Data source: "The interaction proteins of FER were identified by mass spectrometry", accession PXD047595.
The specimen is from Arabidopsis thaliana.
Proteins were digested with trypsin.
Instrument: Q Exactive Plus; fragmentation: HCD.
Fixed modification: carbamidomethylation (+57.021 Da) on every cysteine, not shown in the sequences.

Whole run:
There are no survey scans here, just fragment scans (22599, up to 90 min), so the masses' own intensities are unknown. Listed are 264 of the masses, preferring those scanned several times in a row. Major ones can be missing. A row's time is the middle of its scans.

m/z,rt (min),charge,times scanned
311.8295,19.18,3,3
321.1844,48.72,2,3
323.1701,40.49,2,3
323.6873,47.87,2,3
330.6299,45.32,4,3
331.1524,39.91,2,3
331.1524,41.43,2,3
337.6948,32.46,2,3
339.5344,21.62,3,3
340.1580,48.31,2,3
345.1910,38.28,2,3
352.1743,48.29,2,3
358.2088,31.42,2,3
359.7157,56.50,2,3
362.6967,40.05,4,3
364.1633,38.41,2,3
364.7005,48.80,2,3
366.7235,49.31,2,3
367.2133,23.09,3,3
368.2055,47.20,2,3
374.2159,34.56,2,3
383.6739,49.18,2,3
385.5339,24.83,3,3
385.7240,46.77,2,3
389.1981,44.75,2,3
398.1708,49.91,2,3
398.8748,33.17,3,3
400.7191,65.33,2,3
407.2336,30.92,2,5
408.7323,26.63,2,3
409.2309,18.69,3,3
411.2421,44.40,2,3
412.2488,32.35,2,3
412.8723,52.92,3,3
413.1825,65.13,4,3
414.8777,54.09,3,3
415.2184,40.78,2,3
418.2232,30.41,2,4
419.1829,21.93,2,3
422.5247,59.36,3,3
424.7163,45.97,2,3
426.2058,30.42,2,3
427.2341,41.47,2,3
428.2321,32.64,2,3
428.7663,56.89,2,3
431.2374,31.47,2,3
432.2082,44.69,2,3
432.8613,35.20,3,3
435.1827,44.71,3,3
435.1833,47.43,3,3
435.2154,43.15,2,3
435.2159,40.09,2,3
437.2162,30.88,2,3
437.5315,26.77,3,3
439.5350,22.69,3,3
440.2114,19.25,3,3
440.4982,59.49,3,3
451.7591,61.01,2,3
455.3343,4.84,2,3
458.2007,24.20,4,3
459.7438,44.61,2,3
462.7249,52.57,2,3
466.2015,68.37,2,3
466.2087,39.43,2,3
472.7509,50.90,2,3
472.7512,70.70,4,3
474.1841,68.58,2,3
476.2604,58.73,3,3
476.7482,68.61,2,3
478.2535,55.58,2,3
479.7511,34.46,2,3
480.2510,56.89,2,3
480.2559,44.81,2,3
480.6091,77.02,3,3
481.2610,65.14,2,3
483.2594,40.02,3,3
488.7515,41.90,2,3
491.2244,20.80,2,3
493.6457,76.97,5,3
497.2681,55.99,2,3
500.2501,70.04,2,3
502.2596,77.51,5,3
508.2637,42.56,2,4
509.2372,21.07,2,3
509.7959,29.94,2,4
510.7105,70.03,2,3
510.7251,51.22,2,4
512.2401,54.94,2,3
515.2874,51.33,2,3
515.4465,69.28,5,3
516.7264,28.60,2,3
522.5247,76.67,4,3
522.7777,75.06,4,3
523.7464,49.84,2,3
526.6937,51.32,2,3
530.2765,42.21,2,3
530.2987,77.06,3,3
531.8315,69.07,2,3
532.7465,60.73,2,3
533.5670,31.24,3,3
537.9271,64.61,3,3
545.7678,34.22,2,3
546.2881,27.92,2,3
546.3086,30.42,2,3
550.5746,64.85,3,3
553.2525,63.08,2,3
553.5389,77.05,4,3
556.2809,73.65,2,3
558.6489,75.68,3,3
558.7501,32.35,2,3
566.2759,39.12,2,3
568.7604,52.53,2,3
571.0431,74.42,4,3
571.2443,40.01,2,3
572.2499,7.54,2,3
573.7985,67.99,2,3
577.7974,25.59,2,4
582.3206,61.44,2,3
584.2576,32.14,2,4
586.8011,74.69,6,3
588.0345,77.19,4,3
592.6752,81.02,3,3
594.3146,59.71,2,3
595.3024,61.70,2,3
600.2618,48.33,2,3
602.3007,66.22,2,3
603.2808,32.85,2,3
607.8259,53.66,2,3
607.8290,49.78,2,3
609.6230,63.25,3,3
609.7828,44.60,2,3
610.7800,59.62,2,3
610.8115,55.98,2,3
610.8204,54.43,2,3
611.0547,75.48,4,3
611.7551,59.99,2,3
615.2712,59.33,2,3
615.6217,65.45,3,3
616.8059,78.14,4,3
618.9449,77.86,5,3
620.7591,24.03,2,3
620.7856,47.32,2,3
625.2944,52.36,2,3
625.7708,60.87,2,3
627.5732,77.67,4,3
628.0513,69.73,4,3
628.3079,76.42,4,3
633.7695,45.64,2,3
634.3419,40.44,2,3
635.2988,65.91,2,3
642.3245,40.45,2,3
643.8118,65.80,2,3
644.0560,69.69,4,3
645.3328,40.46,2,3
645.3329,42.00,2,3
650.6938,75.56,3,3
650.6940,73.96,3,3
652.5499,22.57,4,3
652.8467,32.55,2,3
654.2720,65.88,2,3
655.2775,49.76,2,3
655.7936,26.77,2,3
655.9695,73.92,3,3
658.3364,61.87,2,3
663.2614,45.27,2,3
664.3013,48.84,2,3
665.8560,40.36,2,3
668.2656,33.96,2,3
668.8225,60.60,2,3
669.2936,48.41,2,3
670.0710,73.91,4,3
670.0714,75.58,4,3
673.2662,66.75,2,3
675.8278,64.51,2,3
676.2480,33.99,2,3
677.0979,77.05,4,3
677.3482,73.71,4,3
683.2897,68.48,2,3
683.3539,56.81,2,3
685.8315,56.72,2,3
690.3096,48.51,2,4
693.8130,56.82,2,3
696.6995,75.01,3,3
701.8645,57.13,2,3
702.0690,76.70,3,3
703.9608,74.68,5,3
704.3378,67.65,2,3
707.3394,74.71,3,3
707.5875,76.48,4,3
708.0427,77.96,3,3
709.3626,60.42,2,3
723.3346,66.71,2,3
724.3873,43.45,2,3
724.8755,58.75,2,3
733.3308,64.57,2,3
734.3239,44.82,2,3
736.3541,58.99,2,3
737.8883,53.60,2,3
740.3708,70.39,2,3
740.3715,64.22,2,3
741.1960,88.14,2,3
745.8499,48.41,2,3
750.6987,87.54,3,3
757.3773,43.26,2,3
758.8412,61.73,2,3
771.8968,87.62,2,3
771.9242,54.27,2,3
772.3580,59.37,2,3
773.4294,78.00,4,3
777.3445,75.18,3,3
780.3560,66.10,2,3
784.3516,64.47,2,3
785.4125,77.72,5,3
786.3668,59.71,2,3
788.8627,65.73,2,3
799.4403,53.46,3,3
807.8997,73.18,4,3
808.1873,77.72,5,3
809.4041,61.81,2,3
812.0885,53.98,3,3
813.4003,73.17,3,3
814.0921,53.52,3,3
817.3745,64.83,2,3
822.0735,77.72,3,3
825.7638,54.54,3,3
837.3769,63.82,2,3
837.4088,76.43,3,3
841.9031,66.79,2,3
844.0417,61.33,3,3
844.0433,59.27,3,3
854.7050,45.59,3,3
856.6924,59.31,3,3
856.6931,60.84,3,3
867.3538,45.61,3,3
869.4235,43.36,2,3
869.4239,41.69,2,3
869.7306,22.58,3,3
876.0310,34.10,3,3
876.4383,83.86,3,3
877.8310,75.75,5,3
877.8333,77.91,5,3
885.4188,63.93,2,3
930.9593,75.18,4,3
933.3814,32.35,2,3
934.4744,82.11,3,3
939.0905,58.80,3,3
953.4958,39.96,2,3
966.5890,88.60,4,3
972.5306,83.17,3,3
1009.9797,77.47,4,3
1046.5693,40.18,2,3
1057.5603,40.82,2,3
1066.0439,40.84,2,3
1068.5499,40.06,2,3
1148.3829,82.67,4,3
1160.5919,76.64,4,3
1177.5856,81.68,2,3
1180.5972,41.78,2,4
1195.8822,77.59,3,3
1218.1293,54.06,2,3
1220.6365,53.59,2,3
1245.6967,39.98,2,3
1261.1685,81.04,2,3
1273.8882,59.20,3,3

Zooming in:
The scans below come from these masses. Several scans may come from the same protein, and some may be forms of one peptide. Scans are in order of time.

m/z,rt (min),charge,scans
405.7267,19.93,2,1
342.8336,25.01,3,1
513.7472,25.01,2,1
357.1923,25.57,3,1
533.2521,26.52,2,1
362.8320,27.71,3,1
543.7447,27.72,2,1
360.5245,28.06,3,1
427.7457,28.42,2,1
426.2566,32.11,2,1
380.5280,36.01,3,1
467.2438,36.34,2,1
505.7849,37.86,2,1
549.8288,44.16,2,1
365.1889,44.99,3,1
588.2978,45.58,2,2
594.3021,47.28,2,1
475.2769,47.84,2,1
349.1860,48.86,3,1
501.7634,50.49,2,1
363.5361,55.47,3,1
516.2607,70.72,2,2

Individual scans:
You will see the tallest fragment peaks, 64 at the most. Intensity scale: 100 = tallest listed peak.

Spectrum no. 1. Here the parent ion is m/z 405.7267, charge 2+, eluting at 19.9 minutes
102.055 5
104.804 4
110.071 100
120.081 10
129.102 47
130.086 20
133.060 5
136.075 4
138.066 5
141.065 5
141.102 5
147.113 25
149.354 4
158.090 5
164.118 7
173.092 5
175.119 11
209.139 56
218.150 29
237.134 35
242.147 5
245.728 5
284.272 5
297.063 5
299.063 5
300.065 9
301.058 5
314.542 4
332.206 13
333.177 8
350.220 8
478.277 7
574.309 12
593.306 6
Matched peaks: [(147.113, "y1 +K"), (218.150, "y2 +A"), (333.177, "y3 +D"), (237.134, "b2 +HV"), (350.220, "b3 +L"), (478.277, "b4 +Q"), (593.306, "b5 +D"), (129.102, "y1-H2O"), (130.086, "y1-NH3"), (332.206, "b3-H2O"), (209.139, "a2"), (110.071, "imm. H")]
Proposed peptides:
1. HVLQDAK	98%
From: Protein STRICTOSIDINE SYNTHASE-LIKE 8 (SSL8, Q9M1J7)

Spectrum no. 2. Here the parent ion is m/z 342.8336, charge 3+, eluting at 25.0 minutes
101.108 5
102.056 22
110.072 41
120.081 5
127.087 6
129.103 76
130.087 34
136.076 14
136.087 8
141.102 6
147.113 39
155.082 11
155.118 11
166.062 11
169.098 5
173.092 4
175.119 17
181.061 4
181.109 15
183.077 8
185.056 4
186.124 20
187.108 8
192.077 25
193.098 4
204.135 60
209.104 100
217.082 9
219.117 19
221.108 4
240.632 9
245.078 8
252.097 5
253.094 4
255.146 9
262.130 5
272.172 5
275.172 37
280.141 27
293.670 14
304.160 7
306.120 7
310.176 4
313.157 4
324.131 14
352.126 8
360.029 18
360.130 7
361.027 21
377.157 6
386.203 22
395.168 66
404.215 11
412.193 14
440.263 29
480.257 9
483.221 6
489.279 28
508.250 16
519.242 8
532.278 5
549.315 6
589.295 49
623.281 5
Matched peaks: [(147.113, "y1 +K"), (204.135, "y2 +G"), (275.172, "y3 +A"), (404.215, "y4 +E"), (519.242, "y5 +D"), (209.104, "b2 +AH"), (280.141, "b3 +A"), (395.168, "b4 +D"), (508.250, "b5 +I"), (623.281, "b6 +D"), (129.103, "y1-H2O"), (130.087, "y1-NH3"), (186.124, "y2-H2O"), (187.108, "y2-NH3"), (386.203, "y4-H2O"), (262.130, "b3-H2O"), (377.157, "b4-H2O"), (181.109, "a2"), (480.257, "a5"), (217.082, "int DE-CO"), (245.078, "int DE"), (324.131, "int HAD"), (101.108, "imm. K"), (102.056, "imm. E"), (110.072, "imm. H")]
Proposed peptides:
1. AHADIDEAGK	99%
From: Cytochrome b6-f complex iron-sulfur subunit, chloroplastic (petC, Q9ZR03)

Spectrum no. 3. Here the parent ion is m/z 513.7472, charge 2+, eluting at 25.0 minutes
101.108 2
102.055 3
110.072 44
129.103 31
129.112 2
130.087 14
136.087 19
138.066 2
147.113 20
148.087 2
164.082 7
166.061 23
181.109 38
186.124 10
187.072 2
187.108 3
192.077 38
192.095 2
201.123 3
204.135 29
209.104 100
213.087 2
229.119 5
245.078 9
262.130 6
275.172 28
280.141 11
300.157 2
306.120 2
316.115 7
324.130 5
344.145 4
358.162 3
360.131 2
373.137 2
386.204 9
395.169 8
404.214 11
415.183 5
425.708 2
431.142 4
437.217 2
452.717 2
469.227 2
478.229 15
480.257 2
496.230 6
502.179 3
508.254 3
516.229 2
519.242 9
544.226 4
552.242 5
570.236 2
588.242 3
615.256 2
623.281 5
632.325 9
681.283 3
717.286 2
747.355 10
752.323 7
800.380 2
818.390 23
Same neutral mass as scan 2, at another charge and at about the same time. Shared peaks include that scan's b4, b5, b6, y1, y2, y3, y4 and y5.
Matched peaks: [(147.113, "y1 +K"), (204.135, "y2 +G"), (275.172, "y3 +A"), (404.214, "y4 +E"), (519.242, "y5 +D"), (632.325, "y6 +I"), (747.355, "y7 +D"), (818.390, "y8 +A"), (478.229, "y9 2+ +H"), (209.104, "b2 +AH"), (280.141, "b3 +A"), (395.169, "b4 +D"), (508.254, "b5 +I"), (623.281, "b6 +D"), (752.323, "b7 +E"), (129.103, "y1-H2O"), (130.087, "y1-NH3"), (186.124, "y2-H2O"), (187.108, "y2-NH3"), (386.204, "y4-H2O"), (800.380, "y8-H2O"), (469.227, "y9-H2O 2+"), (262.130, "b3-H2O"), (181.109, "a2"), (480.257, "a5"), (187.072, "int AD"), (201.123, "int DI-CO"), (229.119, "int DI"), (245.078, "int DE"), (300.157, "int ADI"), (316.115, "int DEA"), (324.130, "int HAD"), (344.145, "int DID"), (358.162, "int IDE"), (373.137, "int DEAG"), (415.183, "int ADID"), (437.217, "int HADI"), (101.108, "imm. K"), (102.055, "imm. E"), (110.072, "imm. H")]
Proposed peptides:
1. AHADIDEAGK	99%
From: Cytochrome b6-f complex iron-sulfur subunit, chloroplastic (petC, Q9ZR03)

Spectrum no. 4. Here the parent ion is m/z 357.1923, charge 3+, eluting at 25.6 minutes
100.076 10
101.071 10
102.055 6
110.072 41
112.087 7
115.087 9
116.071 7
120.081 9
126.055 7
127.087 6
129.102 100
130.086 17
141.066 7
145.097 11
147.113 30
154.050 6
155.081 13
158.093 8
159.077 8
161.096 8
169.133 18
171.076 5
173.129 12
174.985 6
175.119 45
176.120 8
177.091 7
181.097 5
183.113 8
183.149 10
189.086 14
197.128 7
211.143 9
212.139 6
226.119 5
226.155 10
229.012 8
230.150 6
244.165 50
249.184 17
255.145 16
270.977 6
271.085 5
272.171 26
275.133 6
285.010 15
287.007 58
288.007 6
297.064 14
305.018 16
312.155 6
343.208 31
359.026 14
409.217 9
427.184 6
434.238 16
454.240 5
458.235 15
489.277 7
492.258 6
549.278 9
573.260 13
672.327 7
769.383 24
Matched peaks: [(175.119, "y1 +R"), (272.171, "y2 +P"), (343.208, "y3 +A"), (458.235, "y4 +D"), (573.260, "y5 +D"), (672.327, "y6 +V"), (769.383, "y7 +P"), (158.093, "y1-NH3"), (255.145, "y2-NH3"), (155.081, "b2-H2O"), (145.097, "a2"), (312.155, "int PVD"), (427.184, "int PVDD"), (112.087, "imm. R-NH3")]
Proposed peptides:
1. ATKPVDDAPR	99%
From: Nuclear transport factor 2 (NTF2) family protein with RNA binding (RRM-RBD-RNP motifs) domain-containing protein (At3g25150, F4J8X6)

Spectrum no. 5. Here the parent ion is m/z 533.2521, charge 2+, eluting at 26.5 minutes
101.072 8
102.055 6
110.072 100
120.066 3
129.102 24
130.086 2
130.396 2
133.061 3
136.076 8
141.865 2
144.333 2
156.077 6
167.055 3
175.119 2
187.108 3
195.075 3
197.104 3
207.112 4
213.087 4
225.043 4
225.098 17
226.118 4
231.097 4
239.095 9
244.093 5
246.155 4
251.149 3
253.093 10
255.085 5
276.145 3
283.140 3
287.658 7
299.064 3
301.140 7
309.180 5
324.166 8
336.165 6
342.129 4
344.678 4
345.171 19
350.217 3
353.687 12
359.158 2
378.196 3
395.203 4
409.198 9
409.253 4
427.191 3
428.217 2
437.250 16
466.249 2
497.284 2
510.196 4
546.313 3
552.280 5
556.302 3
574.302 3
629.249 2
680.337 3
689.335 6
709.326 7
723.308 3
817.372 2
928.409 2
Matched peaks: [(120.066, "y1 +T"), (629.249, "y5"), (225.098, "b2 +HS"), (324.166, "b3 +V"), (437.250, "b4 +L"), (287.658, "b5 2+ +H"), (689.335, "b6 +D"), (345.171, "b6 2+"), (409.198, "b7 2+ +Q"), (102.055, "y1-H2O"), (231.097, "y2-H2O"), (359.158, "y3-H2O"), (556.302, "b5-H2O"), (336.165, "b6-H2O 2+"), (197.104, "a2"), (409.253, "a4"), (187.108, "int SV"), (244.093, "int DQ"), (251.149, "int LH"), (253.093, "int HD"), (350.217, "int VLH"), (510.196, "int HDQE"), (101.072, "imm. Q"), (110.072, "imm. H")]
Proposed peptides:
1. HSVLHDQET	99%
From: 2-oxoglutarate dehydrogenase, mitochondrial (AT9943_LOCUS23167, A0A7G2FPY4)

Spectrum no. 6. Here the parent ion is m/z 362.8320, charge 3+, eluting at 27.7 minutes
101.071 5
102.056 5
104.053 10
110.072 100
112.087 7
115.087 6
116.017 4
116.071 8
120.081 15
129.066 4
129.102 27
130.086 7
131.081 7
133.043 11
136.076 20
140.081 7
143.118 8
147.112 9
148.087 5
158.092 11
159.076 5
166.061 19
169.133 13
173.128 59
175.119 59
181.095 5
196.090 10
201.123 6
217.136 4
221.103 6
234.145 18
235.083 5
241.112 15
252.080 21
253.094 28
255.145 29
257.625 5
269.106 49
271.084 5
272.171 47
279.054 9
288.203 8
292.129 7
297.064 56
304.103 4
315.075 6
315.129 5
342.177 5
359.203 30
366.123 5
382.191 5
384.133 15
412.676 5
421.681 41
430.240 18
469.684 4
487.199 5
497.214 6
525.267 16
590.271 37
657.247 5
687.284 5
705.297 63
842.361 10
Matched peaks: [(175.119, "y1 +R"), (272.171, "y2 +P"), (359.203, "y3 +S"), (430.240, "y4 +A"), (590.271, "y5 +C"), (705.297, "y6 +D"), (842.361, "y7 +H"), (421.681, "y7 2+"), (487.199, "y8 2+ +M"), (382.191, "b3 +LMH"), (497.214, "b4 +D"), (657.247, "b5 +C"), (158.092, "y1-NH3"), (255.145, "y2-NH3"), (342.177, "y3-NH3"), (687.284, "y6-H2O"), (412.676, "y7-H2O 2+"), (217.136, "a2"), (131.081, "int AS-CO"), (159.076, "int AS"), (241.112, "int MH-CO"), (253.094, "int HD"), (269.106, "int MH"), (384.133, "int MHD"), (104.053, "imm. M"), (110.072, "imm. H"), (112.087, "imm. R-NH3"), (133.043, "imm. C(cam)")]
Proposed peptides:
1. LMHDCASPR	99%
From: Pathogenesis-related thaumatin superfamily protein (At2g28790, A0A1P8B068)

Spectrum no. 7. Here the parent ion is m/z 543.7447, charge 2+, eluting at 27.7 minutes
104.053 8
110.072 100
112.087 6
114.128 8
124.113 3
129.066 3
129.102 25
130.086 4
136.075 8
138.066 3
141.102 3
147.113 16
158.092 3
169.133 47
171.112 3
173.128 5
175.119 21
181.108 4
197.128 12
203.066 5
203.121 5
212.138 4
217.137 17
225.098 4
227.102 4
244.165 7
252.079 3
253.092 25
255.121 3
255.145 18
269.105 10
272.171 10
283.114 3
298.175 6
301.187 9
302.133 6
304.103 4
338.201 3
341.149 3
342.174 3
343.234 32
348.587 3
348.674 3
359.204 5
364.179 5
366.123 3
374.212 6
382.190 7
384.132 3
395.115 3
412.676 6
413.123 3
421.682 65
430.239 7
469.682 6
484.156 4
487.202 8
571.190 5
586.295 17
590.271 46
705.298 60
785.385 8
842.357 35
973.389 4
Same neutral mass as scan 6, in a different charge state and at about the same time. The peaks in common include scan 6's y2, y3, y4, y5, y6, y7, y7 2+ and y8 2+.
Matched peaks: [(175.119, "y1 +R"), (272.171, "y2 +P"), (359.204, "y3 +S"), (430.239, "y4 +A"), (590.271, "y5 +C"), (705.298, "y6 +D"), (842.357, "y7 +H"), (421.682, "y7 2+"), (973.389, "y8 +M"), (487.202, "y8 2+"), (382.190, "b3 +LMH"), (158.092, "y1-NH3"), (255.145, "y2-NH3"), (342.174, "y3-NH3"), (412.676, "y7-H2O 2+"), (364.179, "b3-H2O"), (217.137, "a2"), (225.098, "int HD-CO"), (253.092, "int HD"), (269.105, "int MH"), (384.132, "int MHD"), (413.123, "int HDC"), (104.053, "imm. M"), (110.072, "imm. H"), (112.087, "imm. R-NH3")]
Proposed peptides:
1. LMHDCASPR	99%
From: Pathogenesis-related thaumatin superfamily protein (At2g28790, A0A1P8B068)

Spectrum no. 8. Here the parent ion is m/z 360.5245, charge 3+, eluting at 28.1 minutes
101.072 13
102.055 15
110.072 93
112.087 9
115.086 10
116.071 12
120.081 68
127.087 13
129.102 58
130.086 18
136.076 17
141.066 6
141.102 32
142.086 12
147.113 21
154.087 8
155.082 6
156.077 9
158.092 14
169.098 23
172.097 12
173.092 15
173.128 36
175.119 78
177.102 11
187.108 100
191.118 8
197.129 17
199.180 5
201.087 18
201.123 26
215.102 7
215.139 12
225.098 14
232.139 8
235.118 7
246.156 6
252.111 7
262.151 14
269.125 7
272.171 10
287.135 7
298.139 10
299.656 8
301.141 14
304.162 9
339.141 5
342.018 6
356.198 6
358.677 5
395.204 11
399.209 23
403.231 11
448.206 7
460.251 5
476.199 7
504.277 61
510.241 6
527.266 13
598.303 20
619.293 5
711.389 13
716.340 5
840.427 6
Matched peaks: [(175.119, "y1 +R"), (262.151, "y2 +S"), (399.209, "y3 +H"), (527.266, "y4 +Q"), (598.303, "y5 +A"), (299.656, "y5 2+"), (711.389, "y6 +L"), (356.198, "y6 2+"), (840.427, "y7 +E"), (169.098, "b2 +AP"), (158.092, "y1-NH3"), (510.241, "y4-NH3"), (141.102, "a2"), (298.139, "int PAE"), (101.072, "imm. Q"), (102.055, "imm. E"), (110.072, "imm. H"), (112.087, "imm. R-NH3")]
Proposed peptides:
1. APAELAQHSR	99%
From: GDSL esterase/lipase LTL1 (LTL1, Q9M8Y5)

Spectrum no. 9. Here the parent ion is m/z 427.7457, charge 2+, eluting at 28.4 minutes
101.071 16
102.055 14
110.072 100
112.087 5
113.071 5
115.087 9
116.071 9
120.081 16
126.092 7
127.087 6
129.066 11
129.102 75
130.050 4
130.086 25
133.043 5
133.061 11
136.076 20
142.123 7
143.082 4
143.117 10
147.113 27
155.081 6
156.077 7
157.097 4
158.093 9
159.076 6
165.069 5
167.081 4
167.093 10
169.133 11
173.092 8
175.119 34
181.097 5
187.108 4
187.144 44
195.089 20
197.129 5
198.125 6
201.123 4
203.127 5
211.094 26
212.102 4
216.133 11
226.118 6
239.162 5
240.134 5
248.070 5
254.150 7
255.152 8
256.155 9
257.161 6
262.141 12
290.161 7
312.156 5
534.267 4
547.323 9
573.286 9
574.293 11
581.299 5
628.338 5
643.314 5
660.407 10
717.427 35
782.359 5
Matched peaks: [(175.119, "y1 +R"), (547.323, "y5"), (660.407, "y6 +L"), (717.427, "y7 +G"), (195.089, "b2 +HG"), (581.299, "b6"), (158.093, "y1-NH3"), (257.161, "y2-NH3"), (290.161, "b3-H2O"), (167.093, "a2"), (110.072, "imm. H"), (112.087, "imm. R-NH3")]
Proposed peptides:
1. HGLTTAVR	99%
From: Magnesium-chelatase subunit ChlD, chloroplastic (CHLD, Q9SJE1)

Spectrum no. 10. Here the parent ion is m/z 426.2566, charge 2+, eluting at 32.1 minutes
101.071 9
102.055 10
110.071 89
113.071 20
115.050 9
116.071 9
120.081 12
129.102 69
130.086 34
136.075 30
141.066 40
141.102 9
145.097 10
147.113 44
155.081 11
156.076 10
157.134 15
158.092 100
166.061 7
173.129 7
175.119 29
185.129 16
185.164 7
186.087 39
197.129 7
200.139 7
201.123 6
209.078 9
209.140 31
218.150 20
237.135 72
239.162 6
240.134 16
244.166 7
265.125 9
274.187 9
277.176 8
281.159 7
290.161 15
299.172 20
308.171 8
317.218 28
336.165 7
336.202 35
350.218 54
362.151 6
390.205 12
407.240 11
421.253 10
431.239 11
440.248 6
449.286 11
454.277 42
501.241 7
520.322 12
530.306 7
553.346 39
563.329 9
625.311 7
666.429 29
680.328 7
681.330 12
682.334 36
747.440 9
Matched peaks: [(147.113, "y1 +K"), (218.150, "y2 +A"), (317.218, "y3 +V"), (454.277, "y4 +H"), (553.346, "y5 +V"), (277.176, "y5 2+"), (666.429, "y6 +L"), (186.087, "b2 +NA"), (299.172, "b3 +L"), (129.102, "y1-H2O"), (130.086, "y1-NH3"), (200.139, "y2-H2O"), (201.123, "y2-NH3"), (281.159, "b3-H2O"), (158.092, "a2"), (308.171, "int HVA"), (336.202, "int VHV"), (350.218, "int LVH"), (407.240, "int VHVA"), (421.253, "int ALVH"), (449.286, "int LVHV"), (110.071, "imm. H")]
Proposed peptides:
1. NALVHVAK	99%
From: Gamma carbonic anhydrase 3, mitochondrial (GAMMACA3, Q94AU7)

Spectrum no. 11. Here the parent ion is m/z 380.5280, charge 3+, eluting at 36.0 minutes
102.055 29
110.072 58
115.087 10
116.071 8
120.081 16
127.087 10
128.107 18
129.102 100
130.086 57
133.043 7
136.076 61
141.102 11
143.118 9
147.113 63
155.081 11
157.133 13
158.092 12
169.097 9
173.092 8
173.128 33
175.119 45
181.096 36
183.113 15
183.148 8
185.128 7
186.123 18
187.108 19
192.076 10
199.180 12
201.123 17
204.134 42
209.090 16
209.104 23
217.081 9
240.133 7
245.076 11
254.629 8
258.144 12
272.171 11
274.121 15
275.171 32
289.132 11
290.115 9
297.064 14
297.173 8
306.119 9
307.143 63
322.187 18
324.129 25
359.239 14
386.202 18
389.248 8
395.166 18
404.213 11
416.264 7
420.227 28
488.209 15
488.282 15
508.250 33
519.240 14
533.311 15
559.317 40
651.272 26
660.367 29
Against scan 3, this peptide measures about 113.08 Da heavier. The peaks in common include scan 3's y1, y2, y3, y4 and y5. Moved by the same mass: that scan's b2 to 322.187 (b3 here), b4 to 508.250 (b5 here).
Matched peaks: [(147.113, "y1 +K"), (204.134, "y2 +G"), (275.171, "y3 +A"), (404.213, "y4 +E"), (519.240, "y5 +D"), (185.128, "b2 +LA"), (322.187, "b3 +H"), (508.250, "b5 +AD"), (254.629, "b5 2+"), (129.102, "y1-H2O"), (130.086, "y1-NH3"), (186.123, "y2-H2O"), (187.108, "y2-NH3"), (258.144, "y3-NH3"), (386.202, "y4-H2O"), (157.133, "a2"), (324.129, "int HAD"), (395.166, "int AHAD"), (102.055, "imm. E"), (110.072, "imm. H")]
Proposed peptides:
1. LAHADIDEAGK	99%
From: Cytochrome b6-f complex iron-sulfur subunit, chloroplastic (petC, Q9ZR03)

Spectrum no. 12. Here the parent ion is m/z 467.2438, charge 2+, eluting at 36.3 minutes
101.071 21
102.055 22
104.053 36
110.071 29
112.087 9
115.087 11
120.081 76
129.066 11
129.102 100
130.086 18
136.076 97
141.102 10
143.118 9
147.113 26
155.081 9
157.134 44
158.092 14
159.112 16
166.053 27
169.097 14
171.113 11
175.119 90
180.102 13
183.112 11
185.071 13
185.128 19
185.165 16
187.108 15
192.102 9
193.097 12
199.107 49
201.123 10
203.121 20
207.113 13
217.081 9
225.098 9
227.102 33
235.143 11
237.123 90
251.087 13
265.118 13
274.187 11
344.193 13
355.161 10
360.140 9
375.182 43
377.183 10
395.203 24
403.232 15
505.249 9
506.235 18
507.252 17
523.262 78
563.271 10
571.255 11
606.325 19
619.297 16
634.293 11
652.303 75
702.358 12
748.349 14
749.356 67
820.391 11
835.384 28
Matched peaks: [(175.119, "y1 +R"), (395.203, "y3 +GY"), (523.262, "y4 +Q"), (652.303, "y5 +E"), (749.356, "y6 +P"), (375.182, "y6 2+"), (820.391, "y7 +A"), (185.128, "b2 +IA"), (158.092, "y1-NH3"), (505.249, "y4-H2O"), (506.235, "y4-NH3"), (634.293, "y5-H2O"), (157.134, "a2"), (355.161, "int PEQ"), (101.071, "imm. Q"), (102.055, "imm. E"), (112.087, "imm. R-NH3"), (136.076, "imm. Y")]
Proposed peptides:
1. IAPEQGYR	99%
From: Phragmoplastin DRP1A (DRP1A, P42697) (or a close relative)

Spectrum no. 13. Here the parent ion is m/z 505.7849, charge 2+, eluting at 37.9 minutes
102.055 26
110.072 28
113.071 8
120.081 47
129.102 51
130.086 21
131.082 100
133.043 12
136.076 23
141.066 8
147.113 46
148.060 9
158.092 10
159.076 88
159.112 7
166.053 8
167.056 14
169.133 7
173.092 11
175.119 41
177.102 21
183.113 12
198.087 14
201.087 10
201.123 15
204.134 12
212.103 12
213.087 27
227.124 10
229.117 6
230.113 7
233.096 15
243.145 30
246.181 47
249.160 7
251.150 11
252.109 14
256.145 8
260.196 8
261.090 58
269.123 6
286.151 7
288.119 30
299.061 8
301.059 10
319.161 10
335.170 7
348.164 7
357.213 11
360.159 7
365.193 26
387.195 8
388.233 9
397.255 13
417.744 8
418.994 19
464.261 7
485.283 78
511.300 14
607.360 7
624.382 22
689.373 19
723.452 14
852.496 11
Matched peaks: [(147.113, "y1 +K"), (260.196, "y2 +L"), (397.255, "y3 +H"), (511.300, "y4 +N"), (624.382, "y5 +I"), (723.452, "y6 +V"), (852.496, "y7 +E"), (159.076, "b2 +SA"), (288.119, "b3 +E"), (129.102, "y1-H2O"), (130.086, "y1-NH3"), (607.360, "y5-NH3"), (417.744, "y7-H2O 2+"), (141.066, "b2-H2O"), (131.082, "a2"), (365.193, "int INH"), (464.261, "int VINH"), (102.055, "imm. E"), (110.072, "imm. H")]
Proposed peptides:
1. SAEVINHLK	99%
From: Plastidial pyruvate kinase 1, chloroplastic (PKP1, Q9LIK0)

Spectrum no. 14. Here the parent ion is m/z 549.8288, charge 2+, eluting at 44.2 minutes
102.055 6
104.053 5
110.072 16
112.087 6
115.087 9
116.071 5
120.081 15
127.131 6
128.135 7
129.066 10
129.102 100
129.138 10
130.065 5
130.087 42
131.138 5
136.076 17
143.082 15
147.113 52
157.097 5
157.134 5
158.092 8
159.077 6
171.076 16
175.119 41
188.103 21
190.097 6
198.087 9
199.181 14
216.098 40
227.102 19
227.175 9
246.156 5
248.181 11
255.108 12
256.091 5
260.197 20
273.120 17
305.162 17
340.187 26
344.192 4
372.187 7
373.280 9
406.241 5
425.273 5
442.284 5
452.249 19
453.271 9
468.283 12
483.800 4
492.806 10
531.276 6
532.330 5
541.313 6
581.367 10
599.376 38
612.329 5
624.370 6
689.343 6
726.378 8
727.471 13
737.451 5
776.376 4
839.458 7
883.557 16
Matched peaks: [(147.113, "y1 +K"), (260.197, "y2 +L"), (373.280, "y3 +I"), (599.376, "y5 +PE"), (727.471, "y6 +K"), (883.557, "y8 +GV"), (442.284, "y8 2+"), (492.806, "y9 2+ +T"), (216.098, "b2 +NT"), (273.120, "b3 +G"), (372.187, "b4 +V"), (726.378, "b7 +KPE"), (839.458, "b8 +I"), (129.102, "y1-H2O"), (130.087, "y1-NH3"), (581.367, "y5-H2O"), (483.800, "y9-H2O 2+"), (198.087, "b2-H2O"), (255.108, "b3-H2O"), (256.091, "b3-NH3"), (188.103, "a2"), (344.192, "a4"), (541.313, "prec-NH3 2+"), (157.097, "int GV"), (159.077, "int TG"), (199.181, "int IL-CO"), (227.102, "int PE"), (227.175, "int IL"), (340.187, "int PEI"), (453.271, "int PEIL"), (468.283, "int KPEI"), (102.055, "imm. E")]
Proposed peptides:
1. NTGVKPEILK	99%
From: 2-oxoglutarate dehydrogenase, mitochondrial (AT9943_LOCUS23167, A0A7G2FPY4)

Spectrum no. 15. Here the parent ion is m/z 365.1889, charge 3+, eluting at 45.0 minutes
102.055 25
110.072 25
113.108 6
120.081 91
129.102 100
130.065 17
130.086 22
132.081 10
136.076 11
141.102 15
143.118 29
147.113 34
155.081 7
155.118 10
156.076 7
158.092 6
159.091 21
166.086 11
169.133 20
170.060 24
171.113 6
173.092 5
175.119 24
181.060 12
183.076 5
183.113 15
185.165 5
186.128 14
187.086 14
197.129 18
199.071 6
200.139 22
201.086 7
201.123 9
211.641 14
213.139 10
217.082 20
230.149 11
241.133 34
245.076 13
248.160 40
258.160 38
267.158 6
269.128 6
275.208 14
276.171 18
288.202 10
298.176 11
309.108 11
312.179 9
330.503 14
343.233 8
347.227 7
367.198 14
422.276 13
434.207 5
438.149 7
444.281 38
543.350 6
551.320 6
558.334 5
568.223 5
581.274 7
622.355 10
Matched peaks: [(147.113, "y1 +K"), (275.208, "y2 +K"), (422.276, "y3 +F"), (211.641, "y3 2+"), (551.320, "y4 +E"), (622.355, "y5 +A"), (129.102, "y1-H2O"), (130.086, "y1-NH3"), (267.158, "y4-H2O 2+"), (367.198, "y6-H2O 2+"), (200.139, "a2"), (102.055, "imm. E"), (120.081, "imm. F")]
Proposed peptides:
1. NLDEAEFKK	99%
From: Gamma carbonic anhydrase 3, mitochondrial (GAMMACA3, Q94AU7)

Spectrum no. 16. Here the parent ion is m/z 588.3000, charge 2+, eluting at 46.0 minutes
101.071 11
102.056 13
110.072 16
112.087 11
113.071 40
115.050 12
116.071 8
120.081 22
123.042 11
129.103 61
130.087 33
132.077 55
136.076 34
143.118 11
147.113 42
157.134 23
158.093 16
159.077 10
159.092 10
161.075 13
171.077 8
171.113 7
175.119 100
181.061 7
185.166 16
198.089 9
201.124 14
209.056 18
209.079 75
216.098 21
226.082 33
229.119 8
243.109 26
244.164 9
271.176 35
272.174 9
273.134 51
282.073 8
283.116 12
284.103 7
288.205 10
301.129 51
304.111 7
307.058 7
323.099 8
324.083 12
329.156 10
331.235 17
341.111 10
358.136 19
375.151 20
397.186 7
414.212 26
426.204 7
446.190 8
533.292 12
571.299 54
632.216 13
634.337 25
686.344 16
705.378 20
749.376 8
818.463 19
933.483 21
Matched peaks: [(147.113, "y1 +K"), (331.235, "y3 +AI"), (533.292, "y5 +SD"), (634.337, "y6 +T"), (705.378, "y7 +A"), (818.463, "y8 +I"), (933.483, "y9 +D"), (243.109, "b2 +NQ"), (358.136, "b3 +D"), (129.103, "y1-H2O"), (130.087, "y1-NH3"), (226.082, "b2-NH3"), (341.111, "b3-NH3"), (375.151, "int ATSD"), (101.071, "imm. Q")]
Proposed peptides:
1. NQDIATSDAIK	50%
2. NQDLATSDAIK	50%
These differ only by I and L, which have the same mass.
From: Phragmoplastin DRP1A (DRP1A, P42697) (or a close relative)

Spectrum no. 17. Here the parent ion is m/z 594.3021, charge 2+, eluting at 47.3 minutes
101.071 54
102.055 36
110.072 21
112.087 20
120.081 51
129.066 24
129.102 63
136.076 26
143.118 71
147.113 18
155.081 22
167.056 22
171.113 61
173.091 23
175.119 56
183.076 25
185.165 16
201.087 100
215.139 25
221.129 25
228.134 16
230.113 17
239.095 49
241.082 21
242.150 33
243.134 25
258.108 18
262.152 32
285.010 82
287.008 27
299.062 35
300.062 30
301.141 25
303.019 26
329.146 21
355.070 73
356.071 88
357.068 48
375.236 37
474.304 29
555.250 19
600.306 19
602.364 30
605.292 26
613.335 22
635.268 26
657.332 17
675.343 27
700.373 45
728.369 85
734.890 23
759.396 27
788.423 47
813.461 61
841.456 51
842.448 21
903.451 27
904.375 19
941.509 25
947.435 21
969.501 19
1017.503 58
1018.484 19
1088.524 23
Matched peaks: [(175.119, "y1 +R"), (262.152, "y2 +S"), (375.236, "y3 +L"), (474.304, "y4 +V"), (602.364, "y5 +Q"), (788.423, "y7 +GE"), (903.451, "y8 +N[Deamidated]"), (1017.503, "y10 +GG"), (1088.524, "y11 +A"), (171.113, "b2 +VA"), (228.134, "b3 +G"), (143.118, "a2"), (101.071, "imm. Q"), (102.055, "imm. E"), (112.087, "imm. R-NH3")]
Proposed peptides:
1. VAGGN[Deamidated]GEQVLSR	99%
From: Callose synthase 9 (CALS9, Q9SFU6) (or a close relative)

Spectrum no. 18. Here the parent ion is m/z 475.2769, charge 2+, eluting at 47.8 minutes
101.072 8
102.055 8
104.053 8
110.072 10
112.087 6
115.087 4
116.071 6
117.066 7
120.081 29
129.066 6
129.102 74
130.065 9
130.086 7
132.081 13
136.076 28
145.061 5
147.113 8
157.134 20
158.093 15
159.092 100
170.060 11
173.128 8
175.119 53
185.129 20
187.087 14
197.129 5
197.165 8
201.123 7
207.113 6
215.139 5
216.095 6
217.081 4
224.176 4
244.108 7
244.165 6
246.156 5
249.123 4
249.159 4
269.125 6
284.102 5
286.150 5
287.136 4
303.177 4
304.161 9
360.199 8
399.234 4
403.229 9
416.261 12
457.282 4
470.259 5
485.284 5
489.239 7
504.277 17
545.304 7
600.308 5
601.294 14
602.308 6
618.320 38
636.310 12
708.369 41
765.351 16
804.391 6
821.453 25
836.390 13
Matched peaks: [(175.119, "y1 +R"), (246.156, "y2 +A"), (303.177, "y3 +G"), (416.261, "y4 +L"), (545.304, "y5 +E"), (708.369, "y6 +Y"), (821.453, "y7 +L"), (158.093, "y1-NH3"), (286.150, "y3-NH3"), (399.234, "y4-NH3"), (224.176, "b2-H2O"), (102.055, "imm. E"), (112.087, "imm. R-NH3"), (136.076, "imm. Y")]
Proposed peptides:
1. KLYELGAR	99%
From: GDSL esterase/lipase LTL1 (LTL1, Q9M8Y5)

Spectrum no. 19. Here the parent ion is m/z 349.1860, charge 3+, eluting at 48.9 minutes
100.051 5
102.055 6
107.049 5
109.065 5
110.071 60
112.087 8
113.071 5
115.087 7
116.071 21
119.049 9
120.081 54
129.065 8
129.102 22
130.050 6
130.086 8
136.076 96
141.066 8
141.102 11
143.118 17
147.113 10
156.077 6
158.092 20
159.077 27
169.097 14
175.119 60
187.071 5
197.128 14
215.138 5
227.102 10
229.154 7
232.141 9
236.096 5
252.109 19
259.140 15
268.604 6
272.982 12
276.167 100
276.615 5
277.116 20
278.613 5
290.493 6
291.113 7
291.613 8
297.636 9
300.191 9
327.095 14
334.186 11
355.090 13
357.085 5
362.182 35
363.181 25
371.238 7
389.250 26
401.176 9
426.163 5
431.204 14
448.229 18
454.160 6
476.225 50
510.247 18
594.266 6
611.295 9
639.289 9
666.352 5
Matched peaks: [(175.119, "y1 +R"), (276.167, "y2 +T"), (389.250, "y3 +L"), (666.352, "y5 +NY"), (158.092, "y1-NH3"), (259.140, "y2-NH3"), (371.238, "y3-H2O"), (362.182, "b3-H2O"), (476.225, "b4-H2O"), (639.289, "b5-H2O"), (102.055, "a1"), (215.138, "a2"), (252.109, "int HN"), (110.071, "imm. H"), (112.087, "imm. R-NH3"), (136.076, "imm. Y")]
Proposed peptides:
1. EIHNYLTR	98%
From: Proteasome subunit beta type-4 (PBG1, Q7DLR9)

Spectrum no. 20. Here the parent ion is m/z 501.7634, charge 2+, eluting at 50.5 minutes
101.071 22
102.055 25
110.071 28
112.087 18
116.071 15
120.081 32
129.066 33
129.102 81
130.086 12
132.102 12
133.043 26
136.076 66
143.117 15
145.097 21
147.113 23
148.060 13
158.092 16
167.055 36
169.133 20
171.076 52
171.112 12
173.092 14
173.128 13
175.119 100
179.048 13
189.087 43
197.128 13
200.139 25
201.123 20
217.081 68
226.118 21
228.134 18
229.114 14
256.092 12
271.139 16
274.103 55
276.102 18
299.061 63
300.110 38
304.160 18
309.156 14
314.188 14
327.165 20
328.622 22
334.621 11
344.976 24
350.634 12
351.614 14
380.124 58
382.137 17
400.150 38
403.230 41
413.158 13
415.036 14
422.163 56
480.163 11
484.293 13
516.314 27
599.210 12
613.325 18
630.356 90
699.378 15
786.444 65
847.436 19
Matched peaks: [(175.119, "y1 +R"), (304.160, "y2 +E"), (403.230, "y3 +V"), (516.314, "y4 +I"), (630.356, "y5 +N"), (786.444, "y7 +GV"), (217.081, "b2 +TD"), (274.103, "b3 +G"), (158.092, "y1-NH3"), (613.325, "y5-NH3"), (256.092, "b3-H2O"), (189.087, "a2"), (271.139, "int GVN"), (102.055, "imm. E"), (112.087, "imm. R-NH3")]
Proposed peptides:
1. TDGVNIVER	99%
From: Magnesium-chelatase subunit ChlD, chloroplastic (CHLD, Q9SJE1)

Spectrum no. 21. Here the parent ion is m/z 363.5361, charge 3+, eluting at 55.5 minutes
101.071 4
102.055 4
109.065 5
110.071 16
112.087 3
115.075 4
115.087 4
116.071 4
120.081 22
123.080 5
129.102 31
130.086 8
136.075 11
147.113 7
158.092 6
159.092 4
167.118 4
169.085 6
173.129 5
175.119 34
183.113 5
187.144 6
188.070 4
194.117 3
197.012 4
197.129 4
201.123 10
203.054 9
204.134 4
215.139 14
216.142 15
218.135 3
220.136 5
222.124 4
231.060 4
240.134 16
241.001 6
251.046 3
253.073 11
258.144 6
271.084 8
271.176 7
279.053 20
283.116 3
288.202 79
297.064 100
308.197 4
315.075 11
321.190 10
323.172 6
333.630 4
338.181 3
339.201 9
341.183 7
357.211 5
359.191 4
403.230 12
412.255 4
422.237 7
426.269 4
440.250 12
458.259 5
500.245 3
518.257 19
Matched peaks: [(175.119, "y1 +R"), (288.202, "y2 +L"), (403.230, "y3 +D"), (518.257, "y4 +D"), (258.144, "b2 +EK"), (357.211, "b3 +V"), (458.259, "b4 +T"), (158.092, "y1-NH3"), (271.176, "y2-NH3"), (500.245, "y4-H2O"), (240.134, "b2-H2O"), (339.201, "b3-H2O"), (440.250, "b4-H2O"), (102.055, "a1"), (112.087, "imm. R-NH3")]
Proposed peptides:
1. EKVTIDDLR	99%
From: Magnesium-chelatase subunit ChlD, chloroplastic (CHLD, Q9SJE1)

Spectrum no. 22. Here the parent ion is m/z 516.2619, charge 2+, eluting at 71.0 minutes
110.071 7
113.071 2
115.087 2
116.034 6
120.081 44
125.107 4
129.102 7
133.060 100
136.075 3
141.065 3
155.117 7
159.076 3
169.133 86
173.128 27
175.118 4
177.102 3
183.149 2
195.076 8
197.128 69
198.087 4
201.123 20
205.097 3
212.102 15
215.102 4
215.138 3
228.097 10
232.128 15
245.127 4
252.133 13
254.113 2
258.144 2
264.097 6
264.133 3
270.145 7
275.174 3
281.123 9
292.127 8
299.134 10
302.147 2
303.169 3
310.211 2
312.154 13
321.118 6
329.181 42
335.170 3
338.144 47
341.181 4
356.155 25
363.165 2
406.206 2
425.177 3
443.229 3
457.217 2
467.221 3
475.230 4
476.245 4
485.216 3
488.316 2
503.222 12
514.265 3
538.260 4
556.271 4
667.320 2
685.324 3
Matched peaks: none
Proposed peptides: no peptide assigned

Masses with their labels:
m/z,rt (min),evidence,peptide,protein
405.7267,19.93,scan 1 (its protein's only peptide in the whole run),HVLQDAK,SSL8 (rests on one peptide)
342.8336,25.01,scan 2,AHADIDEAGK,petC
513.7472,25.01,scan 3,AHADIDEAGK,petC
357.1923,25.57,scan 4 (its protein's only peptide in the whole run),ATKPVDDAPR,Nuclear transport factor 2 (NTF2) family protein with RNA binding (RRM-RBD-RNP motifs) domain-containing protein (F4J8X6) (rests on one peptide)
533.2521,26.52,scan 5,HSVLHDQET,"2-oxoglutarate dehydrogenase, mitochondrial (A0A7G2FPY4)"
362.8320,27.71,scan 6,LMHDCASPR,Pathogenesis-related thaumatin superfamily protein (A0A1P8B068)
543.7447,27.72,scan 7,LMHDCASPR,Pathogenesis-related thaumatin superfamily protein (A0A1P8B068)
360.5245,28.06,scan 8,APAELAQHSR,LTL1
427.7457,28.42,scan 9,HGLTTAVR,CHLD
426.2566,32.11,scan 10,NALVHVAK,GAMMACA3
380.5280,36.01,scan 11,LAHADIDEAGK,petC
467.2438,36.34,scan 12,IAPEQGYR,DRP1A (or a close relative)
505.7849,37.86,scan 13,SAEVINHLK,PKP1
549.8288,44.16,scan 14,NTGVKPEILK,"2-oxoglutarate dehydrogenase, mitochondrial (A0A7G2FPY4)"
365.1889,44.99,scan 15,NLDEAEFKK,GAMMACA3
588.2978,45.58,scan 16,NQDIATSDAIK (I or L uncertain),DRP1A (or a close relative)
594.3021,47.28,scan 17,VAGGN[Deamidated]GEQVLSR,CALS9 (or a close relative)
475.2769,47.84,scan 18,KLYELGAR,LTL1
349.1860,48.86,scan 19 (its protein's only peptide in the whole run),EIHNYLTR,PBG1 (rests on one peptide)
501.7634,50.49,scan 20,TDGVNIVER,CHLD
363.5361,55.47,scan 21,EKVTIDDLR,CHLD
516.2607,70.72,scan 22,no label,-

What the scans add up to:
- Scans 2, 3 and 11: 2 peptides of Cytochrome b6-f complex iron-sulfur subunit, chloroplastic (petC, Q9ZR03). These scans cover residues 199-209 of its 229 residues.
- Scans 5 and 14: 2 peptides of 2-oxoglutarate dehydrogenase, mitochondrial (AT9943_LOCUS23167, A0A7G2FPY4). These scans cover residues 594-603 and 675-683 of its 1497 residues.
- Scans 8 and 18: 2 peptides of GDSL esterase/lipase LTL1 (LTL1, Q9M8Y5). These scans cover residues 205-212 and 225-234 of its 366 residues.
- Scans 9, 20 and 21: 3 peptides of Magnesium-chelatase subunit ChlD, chloroplastic (CHLD, Q9SJE1). These scans cover residues 240-248, 379-387 and 635-642 of its 760 residues.
- Scans 10 and 15: 2 peptides of Gamma carbonic anhydrase 3, mitochondrial (GAMMACA3, Q94AU7). These scans cover residues 103-110 and 221-229 of its 258 residues.
- Scans 12 and 16: 2 peptides of Phragmoplastin DRP1A (DRP1A, P42697). These scans cover residues 184-194 and 401-408 of its 610 residues. Each could also come from a close relative.